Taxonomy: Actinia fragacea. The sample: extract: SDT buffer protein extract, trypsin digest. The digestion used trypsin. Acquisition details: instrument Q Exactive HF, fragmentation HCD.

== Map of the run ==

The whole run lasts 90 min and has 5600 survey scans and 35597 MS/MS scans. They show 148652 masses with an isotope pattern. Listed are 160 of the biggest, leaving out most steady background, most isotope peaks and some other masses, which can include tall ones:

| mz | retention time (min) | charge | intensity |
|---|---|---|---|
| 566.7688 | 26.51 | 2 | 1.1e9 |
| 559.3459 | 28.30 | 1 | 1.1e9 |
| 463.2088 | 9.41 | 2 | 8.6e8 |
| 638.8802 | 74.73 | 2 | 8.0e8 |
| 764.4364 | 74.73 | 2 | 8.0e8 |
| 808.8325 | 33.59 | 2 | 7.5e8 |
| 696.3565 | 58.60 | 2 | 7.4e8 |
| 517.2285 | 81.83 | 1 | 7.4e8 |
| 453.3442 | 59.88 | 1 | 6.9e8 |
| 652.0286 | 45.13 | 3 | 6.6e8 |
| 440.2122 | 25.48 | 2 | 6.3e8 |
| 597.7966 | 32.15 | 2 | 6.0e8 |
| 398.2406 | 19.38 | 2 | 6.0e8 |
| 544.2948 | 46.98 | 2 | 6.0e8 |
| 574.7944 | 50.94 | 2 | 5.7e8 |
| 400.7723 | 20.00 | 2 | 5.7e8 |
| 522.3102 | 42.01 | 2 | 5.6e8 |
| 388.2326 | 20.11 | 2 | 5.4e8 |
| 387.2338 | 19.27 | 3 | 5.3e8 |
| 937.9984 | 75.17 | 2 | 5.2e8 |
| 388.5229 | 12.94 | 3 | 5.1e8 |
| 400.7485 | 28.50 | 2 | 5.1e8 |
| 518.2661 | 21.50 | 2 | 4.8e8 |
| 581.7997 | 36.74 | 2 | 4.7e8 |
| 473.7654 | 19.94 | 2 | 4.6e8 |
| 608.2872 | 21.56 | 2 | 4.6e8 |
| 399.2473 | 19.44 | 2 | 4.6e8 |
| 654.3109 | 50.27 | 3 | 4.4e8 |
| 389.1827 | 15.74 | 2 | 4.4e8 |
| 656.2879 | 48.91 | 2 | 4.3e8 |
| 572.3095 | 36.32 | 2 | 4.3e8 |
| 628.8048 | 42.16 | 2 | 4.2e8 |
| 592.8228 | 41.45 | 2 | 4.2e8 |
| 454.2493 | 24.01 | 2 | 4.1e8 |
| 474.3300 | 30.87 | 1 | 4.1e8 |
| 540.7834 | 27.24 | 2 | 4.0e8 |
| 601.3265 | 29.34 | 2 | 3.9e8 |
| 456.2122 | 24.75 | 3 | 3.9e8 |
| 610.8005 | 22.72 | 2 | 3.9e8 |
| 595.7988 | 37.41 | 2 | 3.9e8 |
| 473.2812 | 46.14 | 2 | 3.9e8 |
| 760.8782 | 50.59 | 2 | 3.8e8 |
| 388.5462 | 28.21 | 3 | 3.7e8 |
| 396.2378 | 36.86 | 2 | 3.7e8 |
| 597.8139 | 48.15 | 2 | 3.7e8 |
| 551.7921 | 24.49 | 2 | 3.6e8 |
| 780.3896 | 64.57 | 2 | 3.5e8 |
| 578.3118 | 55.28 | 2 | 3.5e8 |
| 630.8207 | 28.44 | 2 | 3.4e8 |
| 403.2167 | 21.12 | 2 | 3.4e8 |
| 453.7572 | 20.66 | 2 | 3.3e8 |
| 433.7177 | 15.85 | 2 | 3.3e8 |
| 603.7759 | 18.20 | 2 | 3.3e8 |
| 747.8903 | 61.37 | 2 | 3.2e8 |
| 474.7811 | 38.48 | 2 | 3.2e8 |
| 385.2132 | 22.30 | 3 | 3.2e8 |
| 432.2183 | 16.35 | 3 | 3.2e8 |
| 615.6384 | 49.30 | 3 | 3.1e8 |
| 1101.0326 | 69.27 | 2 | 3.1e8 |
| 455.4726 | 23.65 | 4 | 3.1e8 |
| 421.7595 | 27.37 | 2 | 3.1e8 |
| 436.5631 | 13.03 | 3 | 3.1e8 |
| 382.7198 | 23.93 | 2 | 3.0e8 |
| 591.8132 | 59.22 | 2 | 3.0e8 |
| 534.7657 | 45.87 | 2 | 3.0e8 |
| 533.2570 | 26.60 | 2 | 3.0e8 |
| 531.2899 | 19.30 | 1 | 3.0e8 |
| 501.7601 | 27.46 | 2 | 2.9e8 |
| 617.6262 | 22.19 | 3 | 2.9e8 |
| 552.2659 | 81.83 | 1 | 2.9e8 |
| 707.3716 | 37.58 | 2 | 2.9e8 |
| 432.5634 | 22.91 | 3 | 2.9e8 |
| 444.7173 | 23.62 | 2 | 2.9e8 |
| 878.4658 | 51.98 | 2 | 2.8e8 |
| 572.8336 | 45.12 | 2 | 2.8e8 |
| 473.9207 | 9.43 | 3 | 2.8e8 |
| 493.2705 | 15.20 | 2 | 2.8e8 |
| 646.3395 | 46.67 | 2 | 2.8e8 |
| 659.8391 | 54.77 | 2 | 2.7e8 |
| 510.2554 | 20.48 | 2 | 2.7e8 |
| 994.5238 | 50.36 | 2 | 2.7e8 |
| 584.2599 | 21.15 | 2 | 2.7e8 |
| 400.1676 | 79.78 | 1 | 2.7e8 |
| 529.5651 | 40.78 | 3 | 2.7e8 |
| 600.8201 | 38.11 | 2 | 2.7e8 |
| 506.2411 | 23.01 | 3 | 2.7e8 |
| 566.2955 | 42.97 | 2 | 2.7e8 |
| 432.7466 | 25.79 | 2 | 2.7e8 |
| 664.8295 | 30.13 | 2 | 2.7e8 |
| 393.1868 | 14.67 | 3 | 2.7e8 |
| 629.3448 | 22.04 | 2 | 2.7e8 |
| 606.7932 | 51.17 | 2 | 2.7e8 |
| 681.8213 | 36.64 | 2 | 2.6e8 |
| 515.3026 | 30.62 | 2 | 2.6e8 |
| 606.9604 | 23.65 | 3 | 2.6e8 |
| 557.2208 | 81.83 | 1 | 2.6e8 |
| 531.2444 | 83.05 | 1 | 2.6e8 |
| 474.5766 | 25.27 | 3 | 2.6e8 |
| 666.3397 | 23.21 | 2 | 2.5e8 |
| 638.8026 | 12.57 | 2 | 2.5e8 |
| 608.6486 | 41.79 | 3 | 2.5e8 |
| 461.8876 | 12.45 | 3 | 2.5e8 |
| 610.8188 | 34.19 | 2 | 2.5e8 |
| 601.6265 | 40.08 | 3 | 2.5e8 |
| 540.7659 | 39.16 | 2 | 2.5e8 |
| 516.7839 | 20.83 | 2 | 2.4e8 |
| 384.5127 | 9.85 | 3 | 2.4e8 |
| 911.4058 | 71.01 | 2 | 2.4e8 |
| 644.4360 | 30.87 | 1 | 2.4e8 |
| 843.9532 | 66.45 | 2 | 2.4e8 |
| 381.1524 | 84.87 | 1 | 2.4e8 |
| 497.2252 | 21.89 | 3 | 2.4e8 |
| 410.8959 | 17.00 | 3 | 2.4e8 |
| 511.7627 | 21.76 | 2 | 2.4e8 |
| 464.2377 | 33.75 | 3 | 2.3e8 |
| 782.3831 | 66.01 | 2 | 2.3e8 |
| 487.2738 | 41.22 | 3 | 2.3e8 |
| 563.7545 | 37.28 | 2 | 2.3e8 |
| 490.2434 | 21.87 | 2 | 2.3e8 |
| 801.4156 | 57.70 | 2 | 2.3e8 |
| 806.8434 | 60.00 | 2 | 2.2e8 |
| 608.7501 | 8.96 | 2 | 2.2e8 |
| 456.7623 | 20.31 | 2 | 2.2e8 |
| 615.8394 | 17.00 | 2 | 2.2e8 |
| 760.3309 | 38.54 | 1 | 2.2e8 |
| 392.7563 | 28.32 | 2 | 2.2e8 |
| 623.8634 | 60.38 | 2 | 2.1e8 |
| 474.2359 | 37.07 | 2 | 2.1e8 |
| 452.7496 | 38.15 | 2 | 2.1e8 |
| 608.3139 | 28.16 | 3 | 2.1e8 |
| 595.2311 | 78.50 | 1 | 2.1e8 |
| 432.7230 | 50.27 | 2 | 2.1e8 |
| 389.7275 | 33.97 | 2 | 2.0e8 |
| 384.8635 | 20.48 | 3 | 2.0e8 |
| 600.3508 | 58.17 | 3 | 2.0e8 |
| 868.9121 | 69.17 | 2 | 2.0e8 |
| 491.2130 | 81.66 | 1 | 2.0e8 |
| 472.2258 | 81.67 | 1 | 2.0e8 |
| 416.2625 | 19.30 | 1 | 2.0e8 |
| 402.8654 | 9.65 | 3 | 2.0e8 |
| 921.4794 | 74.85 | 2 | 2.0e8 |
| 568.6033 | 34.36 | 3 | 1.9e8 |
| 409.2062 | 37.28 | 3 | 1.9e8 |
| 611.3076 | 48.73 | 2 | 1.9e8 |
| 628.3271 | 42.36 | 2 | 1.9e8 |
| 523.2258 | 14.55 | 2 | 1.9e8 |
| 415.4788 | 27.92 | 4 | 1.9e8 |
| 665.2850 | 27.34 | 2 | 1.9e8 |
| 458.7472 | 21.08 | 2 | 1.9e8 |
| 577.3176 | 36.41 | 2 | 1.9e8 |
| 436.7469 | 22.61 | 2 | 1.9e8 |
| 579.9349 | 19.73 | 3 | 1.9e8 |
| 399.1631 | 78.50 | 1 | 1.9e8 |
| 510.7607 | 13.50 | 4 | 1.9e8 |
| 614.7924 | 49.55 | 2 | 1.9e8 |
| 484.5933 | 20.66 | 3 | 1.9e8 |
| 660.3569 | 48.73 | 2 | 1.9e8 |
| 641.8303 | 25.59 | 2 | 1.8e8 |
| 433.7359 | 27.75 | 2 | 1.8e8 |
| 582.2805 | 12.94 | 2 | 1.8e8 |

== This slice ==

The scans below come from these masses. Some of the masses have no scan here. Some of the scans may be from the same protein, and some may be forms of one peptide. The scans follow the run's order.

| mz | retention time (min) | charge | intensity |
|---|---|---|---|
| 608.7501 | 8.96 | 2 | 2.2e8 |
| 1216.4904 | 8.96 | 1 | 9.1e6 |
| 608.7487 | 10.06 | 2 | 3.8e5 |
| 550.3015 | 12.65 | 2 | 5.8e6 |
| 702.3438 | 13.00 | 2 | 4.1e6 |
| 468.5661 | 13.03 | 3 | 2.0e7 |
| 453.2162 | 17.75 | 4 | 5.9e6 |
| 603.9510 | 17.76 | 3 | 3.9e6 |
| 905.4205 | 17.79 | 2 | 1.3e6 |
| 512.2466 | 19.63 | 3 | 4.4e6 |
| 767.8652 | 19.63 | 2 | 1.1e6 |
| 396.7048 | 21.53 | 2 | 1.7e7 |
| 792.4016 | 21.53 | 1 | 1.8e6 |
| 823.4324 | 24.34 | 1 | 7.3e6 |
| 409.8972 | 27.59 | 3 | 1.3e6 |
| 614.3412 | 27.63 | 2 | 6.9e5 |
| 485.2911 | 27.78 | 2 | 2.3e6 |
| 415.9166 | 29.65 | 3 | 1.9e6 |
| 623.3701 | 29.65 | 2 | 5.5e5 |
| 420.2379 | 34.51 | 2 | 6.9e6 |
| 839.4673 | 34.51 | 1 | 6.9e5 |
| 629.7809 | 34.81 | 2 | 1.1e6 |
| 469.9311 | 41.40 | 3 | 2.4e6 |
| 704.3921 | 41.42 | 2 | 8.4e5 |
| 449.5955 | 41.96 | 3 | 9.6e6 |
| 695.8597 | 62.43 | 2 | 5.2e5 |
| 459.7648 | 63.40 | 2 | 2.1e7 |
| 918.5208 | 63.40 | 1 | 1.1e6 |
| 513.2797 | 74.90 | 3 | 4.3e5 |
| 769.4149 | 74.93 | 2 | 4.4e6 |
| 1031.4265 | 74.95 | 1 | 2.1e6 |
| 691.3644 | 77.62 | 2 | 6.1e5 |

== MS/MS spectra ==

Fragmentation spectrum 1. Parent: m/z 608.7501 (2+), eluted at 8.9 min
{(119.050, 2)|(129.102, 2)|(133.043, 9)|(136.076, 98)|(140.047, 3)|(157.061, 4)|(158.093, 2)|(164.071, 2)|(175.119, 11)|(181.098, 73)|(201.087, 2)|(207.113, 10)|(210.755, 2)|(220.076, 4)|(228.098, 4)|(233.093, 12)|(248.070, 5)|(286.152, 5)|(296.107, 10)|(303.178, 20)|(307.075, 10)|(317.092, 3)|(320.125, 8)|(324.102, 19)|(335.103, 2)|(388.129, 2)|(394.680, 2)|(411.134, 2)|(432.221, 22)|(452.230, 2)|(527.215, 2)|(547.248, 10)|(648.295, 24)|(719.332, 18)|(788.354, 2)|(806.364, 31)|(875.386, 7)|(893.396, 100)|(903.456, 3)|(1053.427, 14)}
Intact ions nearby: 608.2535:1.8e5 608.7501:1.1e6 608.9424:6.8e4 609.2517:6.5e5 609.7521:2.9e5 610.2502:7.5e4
Sequence: YC(cam)SSATDEQR (confidence 99%)
Marked peaks:
175.119: y1
303.178: y2
432.221: y3
547.248: y4
648.295: y5
719.332: y6
806.364: y7
893.396: y8
1053.427: y9
527.215: y9++
324.102: b2
411.134: b3
158.093: y1-NH3
286.152: y2-NH3
788.354: y7-H2O
394.680: y7-H2O++
875.386: y8-H2O
296.107: a2
220.076: C(cam)S-CO internal
248.070: C(cam)S internal
317.092: C(cam)SS-H2O internal
335.103: C(cam)SS internal
133.043: imm. C(cam)
136.076: imm. Y

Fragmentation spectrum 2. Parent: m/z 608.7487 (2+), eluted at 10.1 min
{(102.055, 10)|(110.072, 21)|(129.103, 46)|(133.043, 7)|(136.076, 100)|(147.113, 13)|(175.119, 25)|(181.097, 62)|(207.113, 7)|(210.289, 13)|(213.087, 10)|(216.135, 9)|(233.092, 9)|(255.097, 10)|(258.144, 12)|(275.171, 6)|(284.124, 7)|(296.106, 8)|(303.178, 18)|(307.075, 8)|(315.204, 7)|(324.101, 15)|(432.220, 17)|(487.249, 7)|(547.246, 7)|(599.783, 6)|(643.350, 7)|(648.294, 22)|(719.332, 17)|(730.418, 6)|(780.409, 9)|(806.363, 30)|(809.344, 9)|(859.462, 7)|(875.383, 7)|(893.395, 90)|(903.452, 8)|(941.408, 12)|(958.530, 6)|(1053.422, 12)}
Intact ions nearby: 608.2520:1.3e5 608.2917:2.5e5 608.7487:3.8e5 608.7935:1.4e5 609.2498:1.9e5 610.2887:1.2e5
Same precursor as scan 1. The peaks in common include scan 1's y2, y3, y4, y5, y6, y7, y8 and y9.
Sequence: YC(cam)SSATDEQR (confidence 99%)
Marked peaks:
175.119: y1
303.178: y2
432.220: y3
547.246: y4
648.294: y5
719.332: y6
806.363: y7
893.395: y8
1053.422: y9
324.101: b2
875.383: y8-H2O
296.106: a2
102.055: imm. E
133.043: imm. C(cam)
136.076: imm. Y

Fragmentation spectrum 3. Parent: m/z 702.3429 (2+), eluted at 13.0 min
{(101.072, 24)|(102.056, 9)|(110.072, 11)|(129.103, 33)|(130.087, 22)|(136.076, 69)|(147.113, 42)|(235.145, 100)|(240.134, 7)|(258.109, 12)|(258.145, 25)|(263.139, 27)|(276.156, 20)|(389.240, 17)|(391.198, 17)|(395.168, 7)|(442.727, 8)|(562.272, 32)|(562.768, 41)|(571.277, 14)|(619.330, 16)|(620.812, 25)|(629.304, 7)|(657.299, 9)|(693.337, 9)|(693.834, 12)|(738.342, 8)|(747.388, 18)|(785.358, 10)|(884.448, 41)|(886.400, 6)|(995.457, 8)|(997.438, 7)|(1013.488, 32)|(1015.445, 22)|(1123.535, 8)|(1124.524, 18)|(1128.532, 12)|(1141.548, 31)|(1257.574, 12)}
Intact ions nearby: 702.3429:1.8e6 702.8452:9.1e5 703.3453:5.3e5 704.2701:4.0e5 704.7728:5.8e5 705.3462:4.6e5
Sequence: YVQEHQTELEK (confidence 99%)
Marked peaks:
147.113: y1
276.156: y2
389.240: y3
619.330: y5
747.388: y6
884.448: y7
442.727: y7++
1013.488: y8
1141.548: y9
571.277: y9++
620.812: y10++
263.139: b2
391.198: b3
657.299: b5
785.358: b6
886.400: b7
1015.445: b8
1128.532: b9
1257.574: b10
129.103: y1-H2O
130.087: y1-NH3
258.145: y2-H2O
1123.535: y9-H2O
1124.524: y9-NH3
562.272: y9-H2O++
562.768: y9-NH3++
997.438: b8-H2O
235.145: a2
629.304: a5
693.337: precursor-H2O++
693.834: precursor-NH3++
258.109: QE internal
395.168: QEH internal
101.072: imm. Q
102.056: imm. E
110.072: imm. H
136.076: imm. Y

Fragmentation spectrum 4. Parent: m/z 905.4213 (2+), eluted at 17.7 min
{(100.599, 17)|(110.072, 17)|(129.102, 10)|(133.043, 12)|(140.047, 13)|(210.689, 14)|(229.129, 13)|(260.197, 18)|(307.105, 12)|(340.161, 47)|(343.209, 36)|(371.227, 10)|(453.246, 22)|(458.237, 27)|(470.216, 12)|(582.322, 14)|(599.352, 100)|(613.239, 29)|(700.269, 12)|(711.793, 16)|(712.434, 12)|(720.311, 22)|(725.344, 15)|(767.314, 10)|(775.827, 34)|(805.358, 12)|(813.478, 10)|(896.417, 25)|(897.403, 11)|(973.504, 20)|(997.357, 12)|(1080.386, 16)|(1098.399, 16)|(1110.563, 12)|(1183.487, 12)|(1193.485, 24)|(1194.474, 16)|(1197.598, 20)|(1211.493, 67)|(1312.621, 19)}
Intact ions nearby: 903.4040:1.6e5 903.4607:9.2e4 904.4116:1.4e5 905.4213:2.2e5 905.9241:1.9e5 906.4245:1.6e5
Sequence: LSC(cam)HDSHC(cam)TLPNQIK (confidence 99%)
Marked peaks:
260.197: y2
599.352: y5
712.434: y6
813.478: y7
973.504: y8
1110.563: y9
1197.598: y10
1312.621: y11
725.344: y12++
805.358: y13++
613.239: b5
700.269: b6
997.357: b8
1098.399: b9
1211.493: b10
711.793: b12++
775.827: b13++
129.102: y1-H2O
371.227: y3-NH3
582.322: y5-NH3
1080.386: b9-H2O
1193.485: b10-H2O
767.314: b13-NH3++
1183.487: a10
896.417: precursor-H2O++
340.161: PNQ internal
453.246: LPNQ internal
110.072: imm. H
133.043: imm. C(cam)

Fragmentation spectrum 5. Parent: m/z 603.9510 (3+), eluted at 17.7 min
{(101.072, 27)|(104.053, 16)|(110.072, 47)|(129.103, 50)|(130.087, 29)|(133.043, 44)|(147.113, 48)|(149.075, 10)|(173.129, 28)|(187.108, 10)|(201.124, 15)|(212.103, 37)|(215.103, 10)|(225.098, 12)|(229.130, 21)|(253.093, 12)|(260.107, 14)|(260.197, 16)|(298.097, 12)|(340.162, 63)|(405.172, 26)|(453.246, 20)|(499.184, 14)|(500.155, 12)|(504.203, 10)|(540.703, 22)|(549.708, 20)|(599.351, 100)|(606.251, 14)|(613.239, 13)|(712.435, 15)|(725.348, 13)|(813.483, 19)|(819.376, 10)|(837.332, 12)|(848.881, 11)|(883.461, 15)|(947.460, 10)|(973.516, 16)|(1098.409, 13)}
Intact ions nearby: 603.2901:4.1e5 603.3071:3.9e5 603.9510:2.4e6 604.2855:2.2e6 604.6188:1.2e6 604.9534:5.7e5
The same neutral mass as scan 4, at another charge and at about the same time. The peaks in common include scan 4's b5, b9, y2, y5, y6, y7, y8 and y12++.
Sequence: LSC(cam)HDSHC(cam)TLPNQIK (confidence 99%)
Marked peaks:
147.113: y1
260.197: y2
599.351: y5
712.435: y6
813.483: y7
973.516: y8
725.348: y12++
848.881: y14++
201.124: b2
613.239: b5
837.332: b7
499.184: b8++
1098.409: b9
549.708: b9++
606.251: b10++
129.103: y1-H2O
130.087: y1-NH3
540.703: b9-H2O++
173.129: a2
212.103: PN internal
225.098: SH internal
253.093: HD internal
298.097: C(cam)H internal
340.162: PNQ internal
453.246: LPNQ internal
500.155: SC(cam)HD internal
101.072: imm. Q
110.072: imm. H
133.043: imm. C(cam)

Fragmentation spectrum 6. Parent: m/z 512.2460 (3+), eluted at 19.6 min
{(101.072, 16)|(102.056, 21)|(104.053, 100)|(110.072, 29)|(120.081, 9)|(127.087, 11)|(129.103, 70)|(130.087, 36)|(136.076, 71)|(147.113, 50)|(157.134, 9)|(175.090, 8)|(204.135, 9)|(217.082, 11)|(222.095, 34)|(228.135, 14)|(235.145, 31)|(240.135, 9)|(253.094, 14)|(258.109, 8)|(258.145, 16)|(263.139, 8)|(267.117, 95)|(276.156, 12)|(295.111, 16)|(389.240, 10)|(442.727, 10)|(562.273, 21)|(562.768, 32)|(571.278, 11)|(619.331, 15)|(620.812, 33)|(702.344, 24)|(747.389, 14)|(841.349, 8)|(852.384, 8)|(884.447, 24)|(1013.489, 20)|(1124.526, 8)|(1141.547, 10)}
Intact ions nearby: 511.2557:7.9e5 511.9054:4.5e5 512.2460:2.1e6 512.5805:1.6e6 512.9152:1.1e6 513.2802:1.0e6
Compared with scan 3, the neutral mass is about 131.04 Da heavier. The peaks in common include that scan's y5, y6, y7, y7++, y8, y9, y9++ and y10++.
Sequence: MYVQEHQTELEK (confidence 99%)
Marked peaks:
147.113: y1
276.156: y2
389.240: y3
619.331: y5
747.389: y6
884.447: y7
442.727: y7++
1013.489: y8
1141.547: y9
571.278: y9++
620.812: y10++
702.344: y11++
295.111: b2
129.103: y1-H2O
130.087: y1-NH3
258.145: y2-H2O
1124.526: y9-NH3
562.273: y9-H2O++
562.768: y9-NH3++
267.117: a2
228.135: VQ internal
235.145: YV-CO internal
258.109: QE internal
263.139: YV internal
101.072: imm. Q
102.056: imm. E
104.053: imm. M
110.072: imm. H
136.076: imm. Y

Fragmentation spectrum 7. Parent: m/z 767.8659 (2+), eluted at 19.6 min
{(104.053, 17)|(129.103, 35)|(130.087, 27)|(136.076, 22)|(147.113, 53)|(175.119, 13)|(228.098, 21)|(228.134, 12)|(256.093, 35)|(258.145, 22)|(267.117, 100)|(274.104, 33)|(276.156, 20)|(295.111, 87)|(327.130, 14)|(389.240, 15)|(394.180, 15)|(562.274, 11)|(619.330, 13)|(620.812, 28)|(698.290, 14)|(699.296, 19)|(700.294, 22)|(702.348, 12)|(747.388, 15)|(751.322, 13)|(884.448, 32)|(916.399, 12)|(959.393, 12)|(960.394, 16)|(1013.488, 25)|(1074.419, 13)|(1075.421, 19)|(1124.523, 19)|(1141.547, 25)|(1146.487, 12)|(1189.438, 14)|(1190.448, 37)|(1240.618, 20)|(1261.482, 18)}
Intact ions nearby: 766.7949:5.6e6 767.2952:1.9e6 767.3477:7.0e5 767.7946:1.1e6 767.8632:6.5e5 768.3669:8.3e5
Same neutral mass as scan 6, at another charge and at about the same time. Recurring here: that scan's y3, y5, y6, y7, y8, y9, y10++ and y11++.
Sequence: MYVQEHQTELEK (confidence 99%)
Marked peaks:
147.113: y1
276.156: y2
389.240: y3
619.330: y5
747.388: y6
884.448: y7
1013.488: y8
1141.547: y9
1240.618: y10
620.812: y10++
702.348: y11++
295.111: b2
394.180: b3
916.399: b7
1146.487: b9
129.103: y1-H2O
130.087: y1-NH3
258.145: y2-H2O
1124.523: y9-NH3
562.274: y9-H2O++
267.117: a2
228.134: VQ internal
104.053: imm. M
136.076: imm. Y

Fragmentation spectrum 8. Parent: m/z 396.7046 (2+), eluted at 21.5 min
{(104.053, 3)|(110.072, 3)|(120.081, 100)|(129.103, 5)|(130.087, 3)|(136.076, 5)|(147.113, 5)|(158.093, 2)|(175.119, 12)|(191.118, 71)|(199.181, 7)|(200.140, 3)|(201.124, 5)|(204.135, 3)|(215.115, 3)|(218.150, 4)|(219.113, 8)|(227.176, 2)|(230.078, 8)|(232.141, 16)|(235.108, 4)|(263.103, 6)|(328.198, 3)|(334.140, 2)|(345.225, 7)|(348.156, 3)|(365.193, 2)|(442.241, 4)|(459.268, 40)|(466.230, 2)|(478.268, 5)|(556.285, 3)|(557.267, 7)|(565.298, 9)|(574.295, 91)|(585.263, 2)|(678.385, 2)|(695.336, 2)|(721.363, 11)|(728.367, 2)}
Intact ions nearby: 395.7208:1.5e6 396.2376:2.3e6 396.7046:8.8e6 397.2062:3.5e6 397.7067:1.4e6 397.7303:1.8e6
Sequence: AFDNIGR (confidence 99%)
Marked peaks:
175.119: y1
232.141: y2
345.225: y3
459.268: y4
574.295: y5
721.363: y6
219.113: b2
334.140: b3
158.093: y1-NH3
215.115: y2-NH3
328.198: y3-NH3
442.241: y4-NH3
556.285: y5-H2O
557.267: y5-NH3
191.118: a2
230.078: DN internal
235.108: FD-CO internal
263.103: FD internal
120.081: imm. F

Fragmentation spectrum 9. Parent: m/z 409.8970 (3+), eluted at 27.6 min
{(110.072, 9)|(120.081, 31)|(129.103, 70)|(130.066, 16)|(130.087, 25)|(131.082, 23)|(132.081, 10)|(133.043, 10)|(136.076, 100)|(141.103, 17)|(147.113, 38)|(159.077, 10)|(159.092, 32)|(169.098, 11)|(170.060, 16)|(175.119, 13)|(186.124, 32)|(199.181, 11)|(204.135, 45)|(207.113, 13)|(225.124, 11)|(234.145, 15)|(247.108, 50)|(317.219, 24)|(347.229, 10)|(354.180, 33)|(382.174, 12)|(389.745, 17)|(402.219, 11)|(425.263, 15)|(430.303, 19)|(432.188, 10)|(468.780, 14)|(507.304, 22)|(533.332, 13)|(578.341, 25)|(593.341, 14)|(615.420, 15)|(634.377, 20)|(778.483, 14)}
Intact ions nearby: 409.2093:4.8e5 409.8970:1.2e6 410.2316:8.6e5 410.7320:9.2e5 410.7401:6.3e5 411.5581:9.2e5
Sequence: QYSAYK(cam)ILGK (confidence 90%)
Marked peaks:
147.113: y1
204.135: y2
317.219: y3
430.303: y4
615.420: y5
778.483: y6
389.745: y6++
425.263: y7++
468.780: y8++
129.103: y1-H2O
130.087: y1-NH3
186.124: y2-H2O
432.188: b4-H2O
136.076: imm. Y

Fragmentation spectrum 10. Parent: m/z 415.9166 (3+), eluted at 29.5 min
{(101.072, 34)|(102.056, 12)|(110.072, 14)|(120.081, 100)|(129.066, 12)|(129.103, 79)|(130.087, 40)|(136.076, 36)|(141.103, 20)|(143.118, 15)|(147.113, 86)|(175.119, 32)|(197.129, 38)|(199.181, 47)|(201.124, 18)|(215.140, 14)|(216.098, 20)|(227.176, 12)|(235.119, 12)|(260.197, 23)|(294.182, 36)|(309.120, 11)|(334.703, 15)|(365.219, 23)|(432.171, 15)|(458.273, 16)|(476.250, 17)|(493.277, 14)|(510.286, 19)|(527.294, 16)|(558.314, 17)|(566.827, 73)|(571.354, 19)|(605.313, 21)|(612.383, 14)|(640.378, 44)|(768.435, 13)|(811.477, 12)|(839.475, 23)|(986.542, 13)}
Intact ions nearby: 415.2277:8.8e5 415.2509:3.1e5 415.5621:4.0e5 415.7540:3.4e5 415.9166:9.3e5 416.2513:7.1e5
Sequence: ILREQIQAFK (confidence 99%)
Marked peaks:
147.113: y1
294.182: y2
365.219: y3
493.277: y4
510.286: y8++
566.827: y9++
227.176: b2
640.378: b5
129.103: y1-H2O
130.087: y1-NH3
476.250: y4-NH3
558.314: y9-NH3++
199.181: a2
612.383: a5
527.294: LREQ internal
101.072: imm. Q
102.056: imm. E
120.081: imm. F

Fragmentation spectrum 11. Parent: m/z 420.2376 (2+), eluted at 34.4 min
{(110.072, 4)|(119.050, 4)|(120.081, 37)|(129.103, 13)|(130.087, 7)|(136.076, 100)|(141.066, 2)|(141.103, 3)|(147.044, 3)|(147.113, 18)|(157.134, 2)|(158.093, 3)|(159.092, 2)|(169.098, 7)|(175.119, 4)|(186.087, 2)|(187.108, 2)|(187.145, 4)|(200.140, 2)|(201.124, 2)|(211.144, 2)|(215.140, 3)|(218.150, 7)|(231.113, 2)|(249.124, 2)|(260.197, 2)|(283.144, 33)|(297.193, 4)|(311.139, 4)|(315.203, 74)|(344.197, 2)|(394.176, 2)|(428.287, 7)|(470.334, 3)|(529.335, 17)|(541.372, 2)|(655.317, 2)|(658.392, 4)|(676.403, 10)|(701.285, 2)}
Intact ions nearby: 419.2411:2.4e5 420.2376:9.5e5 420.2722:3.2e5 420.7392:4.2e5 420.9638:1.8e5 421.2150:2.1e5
Sequence: YFTLPAK (confidence 99%)
Marked peaks:
147.113: y1
218.150: y2
315.203: y3
428.287: y4
529.335: y5
676.403: y6
311.139: b2
129.103: y1-H2O
130.087: y1-NH3
200.140: y2-H2O
201.124: y2-NH3
297.193: y3-H2O
658.392: y6-H2O
394.176: b3-H2O
283.144: a2
141.103: PA-CO internal
169.098: PA internal
187.145: TL-CO internal
211.144: LP internal
215.140: TL internal
231.113: FT-H2O internal
249.124: FT internal
120.081: imm. F
136.076: imm. Y

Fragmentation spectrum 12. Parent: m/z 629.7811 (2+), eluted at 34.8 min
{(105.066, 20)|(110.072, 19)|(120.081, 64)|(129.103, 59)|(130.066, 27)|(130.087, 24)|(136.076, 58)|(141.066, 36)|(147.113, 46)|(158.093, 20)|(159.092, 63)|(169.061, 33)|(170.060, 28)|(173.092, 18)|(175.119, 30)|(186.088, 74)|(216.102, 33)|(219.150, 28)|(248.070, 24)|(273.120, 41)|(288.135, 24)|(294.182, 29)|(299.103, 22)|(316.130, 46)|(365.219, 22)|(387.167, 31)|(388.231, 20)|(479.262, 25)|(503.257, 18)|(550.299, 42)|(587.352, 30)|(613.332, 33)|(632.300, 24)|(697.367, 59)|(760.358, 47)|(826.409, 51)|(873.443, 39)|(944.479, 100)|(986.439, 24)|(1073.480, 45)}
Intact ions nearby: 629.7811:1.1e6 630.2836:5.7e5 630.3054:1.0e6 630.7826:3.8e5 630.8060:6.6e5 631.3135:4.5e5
Sequence: ANSC(cam)EFANAFK (confidence 99%)
Marked peaks:
147.113: y1
294.182: y2
365.219: y3
479.262: y4
550.299: y5
697.367: y6
826.409: y7
986.439: y8
1073.480: y9
186.088: b2
273.120: b3
129.103: y1-H2O
130.087: y1-NH3
169.061: b2-NH3
158.093: a2
248.070: SC(cam) internal
120.081: imm. F

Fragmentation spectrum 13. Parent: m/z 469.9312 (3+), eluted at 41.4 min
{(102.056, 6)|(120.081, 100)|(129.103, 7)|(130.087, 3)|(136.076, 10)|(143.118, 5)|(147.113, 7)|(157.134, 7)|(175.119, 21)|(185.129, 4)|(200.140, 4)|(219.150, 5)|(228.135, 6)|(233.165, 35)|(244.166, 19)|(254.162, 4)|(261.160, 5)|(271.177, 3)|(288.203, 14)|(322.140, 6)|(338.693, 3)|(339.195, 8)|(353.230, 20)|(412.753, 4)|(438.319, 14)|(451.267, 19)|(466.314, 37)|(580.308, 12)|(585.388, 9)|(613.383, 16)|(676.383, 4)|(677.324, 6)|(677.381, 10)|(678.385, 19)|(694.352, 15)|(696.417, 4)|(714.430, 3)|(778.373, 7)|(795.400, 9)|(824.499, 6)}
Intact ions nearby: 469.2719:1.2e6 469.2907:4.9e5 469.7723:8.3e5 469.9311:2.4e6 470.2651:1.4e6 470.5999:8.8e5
Sequence: RPVLFTNEYLR (confidence 99%)
Marked peaks:
175.119: y1
288.203: y2
451.267: y3
580.308: y4
694.352: y5
795.400: y6
254.162: b2
353.230: b3
466.314: b4
613.383: b5
714.430: b6
271.177: y2-NH3
677.324: y5-NH3
778.373: y6-NH3
696.417: b6-H2O
438.319: a4
585.388: a5
233.165: LF-CO internal
261.160: LF internal
102.056: imm. E
120.081: imm. F
136.076: imm. Y

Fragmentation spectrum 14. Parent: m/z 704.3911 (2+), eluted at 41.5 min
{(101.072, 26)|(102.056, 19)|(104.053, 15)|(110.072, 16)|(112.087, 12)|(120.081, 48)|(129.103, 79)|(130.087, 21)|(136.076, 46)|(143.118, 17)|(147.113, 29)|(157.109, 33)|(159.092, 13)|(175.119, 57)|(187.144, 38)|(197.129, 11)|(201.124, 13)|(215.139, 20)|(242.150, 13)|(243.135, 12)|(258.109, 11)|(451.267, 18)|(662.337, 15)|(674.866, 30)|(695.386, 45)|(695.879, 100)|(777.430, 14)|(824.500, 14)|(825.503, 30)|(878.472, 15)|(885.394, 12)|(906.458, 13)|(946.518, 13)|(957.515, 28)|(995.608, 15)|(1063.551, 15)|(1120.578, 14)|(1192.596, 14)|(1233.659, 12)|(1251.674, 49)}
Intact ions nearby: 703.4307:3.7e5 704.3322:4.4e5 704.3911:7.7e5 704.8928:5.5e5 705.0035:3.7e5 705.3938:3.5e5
Sequence: RPVLFTNEYLR (confidence 65%)
Marked peaks:
175.119: y1
451.267: y3
1251.674: y10
957.515: b8
1120.578: b9
1233.659: b10
157.109: y1-H2O
695.386: precursor-H2O++
695.879: precursor-NH3++
197.129: PV internal
102.056: imm. E
112.087: imm. R-NH3
120.081: imm. F
136.076: imm. Y

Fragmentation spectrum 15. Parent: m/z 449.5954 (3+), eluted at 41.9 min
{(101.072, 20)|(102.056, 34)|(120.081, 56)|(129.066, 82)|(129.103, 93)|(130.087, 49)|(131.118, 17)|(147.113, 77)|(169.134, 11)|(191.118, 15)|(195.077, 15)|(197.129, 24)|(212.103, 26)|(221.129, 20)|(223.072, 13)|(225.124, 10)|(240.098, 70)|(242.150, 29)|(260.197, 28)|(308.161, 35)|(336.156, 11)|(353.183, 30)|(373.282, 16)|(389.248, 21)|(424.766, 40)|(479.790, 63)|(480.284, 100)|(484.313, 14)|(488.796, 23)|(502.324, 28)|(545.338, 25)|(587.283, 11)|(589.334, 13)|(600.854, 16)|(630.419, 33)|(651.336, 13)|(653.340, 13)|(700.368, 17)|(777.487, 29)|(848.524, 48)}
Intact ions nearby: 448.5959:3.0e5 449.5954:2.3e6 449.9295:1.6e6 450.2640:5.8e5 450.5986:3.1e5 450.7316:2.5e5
Sequence: no confident match

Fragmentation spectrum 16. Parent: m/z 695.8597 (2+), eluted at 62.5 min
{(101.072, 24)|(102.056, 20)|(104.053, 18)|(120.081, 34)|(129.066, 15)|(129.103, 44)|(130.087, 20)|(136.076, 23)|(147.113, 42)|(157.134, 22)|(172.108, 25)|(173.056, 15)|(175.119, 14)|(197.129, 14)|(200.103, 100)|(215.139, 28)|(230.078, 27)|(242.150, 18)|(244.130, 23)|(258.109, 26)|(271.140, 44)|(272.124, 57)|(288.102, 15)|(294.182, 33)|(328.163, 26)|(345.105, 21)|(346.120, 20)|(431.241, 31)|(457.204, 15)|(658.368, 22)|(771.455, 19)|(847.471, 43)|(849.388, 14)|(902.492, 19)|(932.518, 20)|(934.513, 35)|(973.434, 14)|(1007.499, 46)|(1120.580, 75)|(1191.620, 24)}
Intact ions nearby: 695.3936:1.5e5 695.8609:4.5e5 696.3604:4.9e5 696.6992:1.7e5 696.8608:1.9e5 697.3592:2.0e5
Sequence: (carb)-GVAGEYLNLHFK (confidence 85%)
Marked peaks:
147.113: y1
294.182: y2
431.241: y3
658.368: y5
771.455: y6
934.513: y7
1120.580: y9
1191.620: y10
200.103: b2
271.140: b3
328.163: b4
457.204: b5
129.103: y1-H2O
130.087: y1-NH3
172.108: a2
101.072: AG-CO internal
129.066: AG internal
258.109: AGE internal
102.056: imm. E
120.081: imm. F
136.076: imm. Y

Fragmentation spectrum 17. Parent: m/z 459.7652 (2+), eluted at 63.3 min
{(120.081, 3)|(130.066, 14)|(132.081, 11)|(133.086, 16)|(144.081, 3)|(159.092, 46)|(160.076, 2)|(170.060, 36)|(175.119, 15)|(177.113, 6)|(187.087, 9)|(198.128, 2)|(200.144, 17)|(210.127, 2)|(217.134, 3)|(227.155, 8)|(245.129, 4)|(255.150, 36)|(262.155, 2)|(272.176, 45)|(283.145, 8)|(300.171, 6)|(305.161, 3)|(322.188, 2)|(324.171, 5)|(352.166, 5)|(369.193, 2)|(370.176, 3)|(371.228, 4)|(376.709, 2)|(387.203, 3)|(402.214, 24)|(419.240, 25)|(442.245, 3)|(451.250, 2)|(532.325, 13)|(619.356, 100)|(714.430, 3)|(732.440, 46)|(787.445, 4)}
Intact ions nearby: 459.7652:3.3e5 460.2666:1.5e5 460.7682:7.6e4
Sequence: WLSLPFR (confidence 99%)
Marked peaks:
175.119: y1
322.188: y2
419.240: y3
532.325: y4
619.356: y5
732.440: y6
300.171: b2
387.203: b3
305.161: y2-NH3
402.214: y3-NH3
714.430: y6-H2O
369.193: b3-H2O
272.176: a2
451.250: precursor-NH3++
217.134: PF-CO internal
245.129: PF internal
120.081: imm. F
159.092: imm. W

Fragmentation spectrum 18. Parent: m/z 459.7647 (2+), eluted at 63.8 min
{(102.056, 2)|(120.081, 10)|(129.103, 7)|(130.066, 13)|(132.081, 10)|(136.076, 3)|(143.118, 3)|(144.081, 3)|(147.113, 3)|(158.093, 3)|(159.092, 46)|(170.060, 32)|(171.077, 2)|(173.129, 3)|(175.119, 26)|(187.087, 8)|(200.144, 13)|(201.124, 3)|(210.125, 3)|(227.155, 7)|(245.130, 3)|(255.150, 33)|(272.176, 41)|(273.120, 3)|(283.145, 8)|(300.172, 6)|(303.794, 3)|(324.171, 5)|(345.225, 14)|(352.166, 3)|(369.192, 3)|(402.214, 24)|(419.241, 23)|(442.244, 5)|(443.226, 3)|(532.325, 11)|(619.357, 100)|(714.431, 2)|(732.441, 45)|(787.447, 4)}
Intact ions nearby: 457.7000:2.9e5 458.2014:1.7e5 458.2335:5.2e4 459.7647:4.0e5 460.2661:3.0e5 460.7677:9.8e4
The same precursor as scan 17. The peaks in common include that scan's b2, y1, y3, y4, y5 and y6.
Sequence: WLSLPFR (confidence 99%)
Marked peaks:
175.119: y1
419.241: y3
532.325: y4
619.357: y5
732.441: y6
300.172: b2
158.093: y1-NH3
402.214: y3-NH3
714.431: y6-H2O
369.192: b3-H2O
272.176: a2
173.129: LS-CO internal
201.124: LS internal
245.130: PF internal
120.081: imm. F
159.092: imm. W

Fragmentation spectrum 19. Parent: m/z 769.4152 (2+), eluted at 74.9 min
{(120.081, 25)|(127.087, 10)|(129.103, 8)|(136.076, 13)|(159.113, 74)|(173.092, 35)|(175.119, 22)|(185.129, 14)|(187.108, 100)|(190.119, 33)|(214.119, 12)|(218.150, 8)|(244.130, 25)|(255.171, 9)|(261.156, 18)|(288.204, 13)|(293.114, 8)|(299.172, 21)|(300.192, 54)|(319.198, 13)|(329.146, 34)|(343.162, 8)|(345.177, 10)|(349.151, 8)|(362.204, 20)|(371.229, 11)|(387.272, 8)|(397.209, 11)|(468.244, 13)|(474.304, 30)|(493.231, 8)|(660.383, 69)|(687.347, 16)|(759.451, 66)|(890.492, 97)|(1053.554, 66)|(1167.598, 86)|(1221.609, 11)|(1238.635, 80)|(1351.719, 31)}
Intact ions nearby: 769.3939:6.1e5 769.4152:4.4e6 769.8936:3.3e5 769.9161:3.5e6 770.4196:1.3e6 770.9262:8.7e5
Sequence: SVLANYMVWSVIR (confidence 99%)
Marked peaks:
175.119: y1
288.204: y2
387.272: y3
474.304: y4
660.383: y5
759.451: y6
890.492: y7
1053.554: y8
1167.598: y9
1238.635: y10
1351.719: y11
187.108: b2
300.192: b3
371.229: b4
1221.609: y10-NH3
468.244: b5-NH3
159.113: a2
185.129: LA internal
299.172: LAN internal
349.151: ANY internal
136.076: imm. Y

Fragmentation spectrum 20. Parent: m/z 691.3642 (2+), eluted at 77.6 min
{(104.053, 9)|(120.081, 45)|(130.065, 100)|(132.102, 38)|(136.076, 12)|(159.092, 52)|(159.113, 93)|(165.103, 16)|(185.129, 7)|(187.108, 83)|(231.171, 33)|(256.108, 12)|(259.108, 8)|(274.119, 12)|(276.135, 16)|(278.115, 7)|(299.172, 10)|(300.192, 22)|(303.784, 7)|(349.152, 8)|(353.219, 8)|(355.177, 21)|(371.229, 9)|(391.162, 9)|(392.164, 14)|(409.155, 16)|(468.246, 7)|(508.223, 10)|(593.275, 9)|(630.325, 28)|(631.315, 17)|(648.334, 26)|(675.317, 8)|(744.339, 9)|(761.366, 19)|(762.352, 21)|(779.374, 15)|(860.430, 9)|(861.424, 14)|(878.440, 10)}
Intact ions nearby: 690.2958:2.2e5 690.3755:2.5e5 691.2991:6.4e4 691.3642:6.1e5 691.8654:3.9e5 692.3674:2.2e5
Relative to scan 19, the neutral mass is about 156.10 Da lighter. Shared peaks include scan 19's b2, b3 and b4. Moved by the same mass: scan 19's y2 to 132.102 (y1 here), y3 to 231.171 (y2 here).
Sequence: SVLANYMVWSVI (confidence 99%)
Marked peaks:
132.102: y1
231.171: y2
187.108: b2
300.192: b3
371.229: b4
648.334: b6
779.374: b7
878.440: b8
353.219: b4-H2O
468.246: b5-NH3
630.325: b6-H2O
631.315: b6-NH3
761.366: b7-H2O
762.352: b7-NH3
860.430: b8-H2O
861.424: b8-NH3
159.113: a2
185.129: LA internal
256.108: WS-H2O internal
274.119: WS internal
278.115: NY internal
299.172: LAN internal
349.152: ANY internal
409.155: NYM internal
508.223: NYMV internal
104.053: imm. M
136.076: imm. Y
159.092: imm. W

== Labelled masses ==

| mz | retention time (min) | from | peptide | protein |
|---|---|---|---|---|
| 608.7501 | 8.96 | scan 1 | YC(cam)SSATDEQR | Endothelin-converting enzyme 1-like (A0A6P8J499) |
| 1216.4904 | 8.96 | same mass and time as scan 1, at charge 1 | YC(cam)SSATDEQR | Endothelin-converting enzyme 1-like (A0A6P8J499) |
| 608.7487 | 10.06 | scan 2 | YC(cam)SSATDEQR | Endothelin-converting enzyme 1-like (A0A6P8J499) |
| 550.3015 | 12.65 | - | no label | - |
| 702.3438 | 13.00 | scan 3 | YVQEHQTELEK | Endothelin-converting enzyme 1-like (A0A6P8J499) |
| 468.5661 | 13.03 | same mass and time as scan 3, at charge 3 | YVQEHQTELEK | Endothelin-converting enzyme 1-like (A0A6P8J499) |
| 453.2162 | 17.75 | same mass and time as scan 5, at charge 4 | LSC(cam)HDSHC(cam)TLPNQIK | Uncharacterized protein LOC116287609 (A0A6P8HCB1) |
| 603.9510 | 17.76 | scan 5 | LSC(cam)HDSHC(cam)TLPNQIK | Uncharacterized protein LOC116287609 (A0A6P8HCB1) |
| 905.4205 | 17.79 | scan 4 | LSC(cam)HDSHC(cam)TLPNQIK | Uncharacterized protein LOC116287609 (A0A6P8HCB1) |
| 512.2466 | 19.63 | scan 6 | MYVQEHQTELEK | Endothelin-converting enzyme 1-like (A0A6P8J499) |
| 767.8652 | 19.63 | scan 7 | MYVQEHQTELEK | Endothelin-converting enzyme 1-like (A0A6P8J499) |
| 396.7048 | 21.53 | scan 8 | AFDNIGR | Endothelin-converting enzyme 1-like (A0A6P8J499) |
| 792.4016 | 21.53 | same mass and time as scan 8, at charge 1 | AFDNIGR | Endothelin-converting enzyme 1-like (A0A6P8J499) |
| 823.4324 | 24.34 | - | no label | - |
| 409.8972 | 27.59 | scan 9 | QYSAYK(cam)ILGK | Endothelin-converting enzyme 1-like (A0A6P8J499) |
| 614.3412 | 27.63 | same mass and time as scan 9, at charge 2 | QYSAYK(cam)ILGK | Endothelin-converting enzyme 1-like (A0A6P8J499) |
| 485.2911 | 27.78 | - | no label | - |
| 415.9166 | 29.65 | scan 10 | ILREQIQAFK | Endothelin-converting enzyme 1-like (A0A6P8J499) |
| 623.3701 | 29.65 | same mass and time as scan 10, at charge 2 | ILREQIQAFK | Endothelin-converting enzyme 1-like (A0A6P8J499) |
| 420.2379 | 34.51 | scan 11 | YFTLPAK | Uncharacterized protein LOC116287609 (A0A6P8HCB1) |
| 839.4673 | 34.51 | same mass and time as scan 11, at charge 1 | YFTLPAK | Uncharacterized protein LOC116287609 (A0A6P8HCB1) |
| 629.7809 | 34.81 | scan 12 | ANSC(cam)EFANAFK | Endothelin-converting enzyme 1-like (A0A6P8J499) |
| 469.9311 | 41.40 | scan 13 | RPVLFTNEYLR | Endothelin-converting enzyme 1-like (A0A6P8J499) |
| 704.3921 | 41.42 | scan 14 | RPVLFTNEYLR (uncertain) | Endothelin-converting enzyme 1-like (A0A6P8J499), if the peptide is right |
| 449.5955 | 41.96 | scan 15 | no label | - |
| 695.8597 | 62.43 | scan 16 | (carb)-GVAGEYLNLHFK | Uncharacterized protein LOC116287609 (A0A6P8HCB1) |
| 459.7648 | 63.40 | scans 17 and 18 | WLSLPFR | Endothelin-converting enzyme 1-like (A0A6P8J499) |
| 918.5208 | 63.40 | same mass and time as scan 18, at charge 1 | WLSLPFR | Endothelin-converting enzyme 1-like (A0A6P8J499) |
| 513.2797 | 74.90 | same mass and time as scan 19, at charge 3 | SVLANYMVWSVIR | Endothelin-converting enzyme 1-like (A0A6P8J499) |
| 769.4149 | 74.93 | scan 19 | SVLANYMVWSVIR | Endothelin-converting enzyme 1-like (A0A6P8J499) |
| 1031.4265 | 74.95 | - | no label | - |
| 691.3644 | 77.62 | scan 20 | SVLANYMVWSVI | Endothelin-converting enzyme 1-like (A0A6P8J499) |

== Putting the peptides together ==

- Scans 1, 2, 3, 6, 7, 8, 9, 10, 12, 13, 17, 18, 19 and 20: 11 peptides of Endothelin-converting enzyme 1-like (LOC116308221, A0A6P8J499, Actinia tenebrosa). These scans cover residues 10-22, 27-33, 71-82, 90-99, 211-221, 239-245, 276-285, 344-353 and 374-384 of its 407 residues. Scan 14 may belong here too.
- Scans 4, 5, 11 and 16: 3 peptides of Uncharacterized protein LOC116287609 (LOC116287609, A0A6P8HCB1, Actinia tenebrosa). These scans cover residues 553-559, 602-613 and 638-652 of its 687 residues.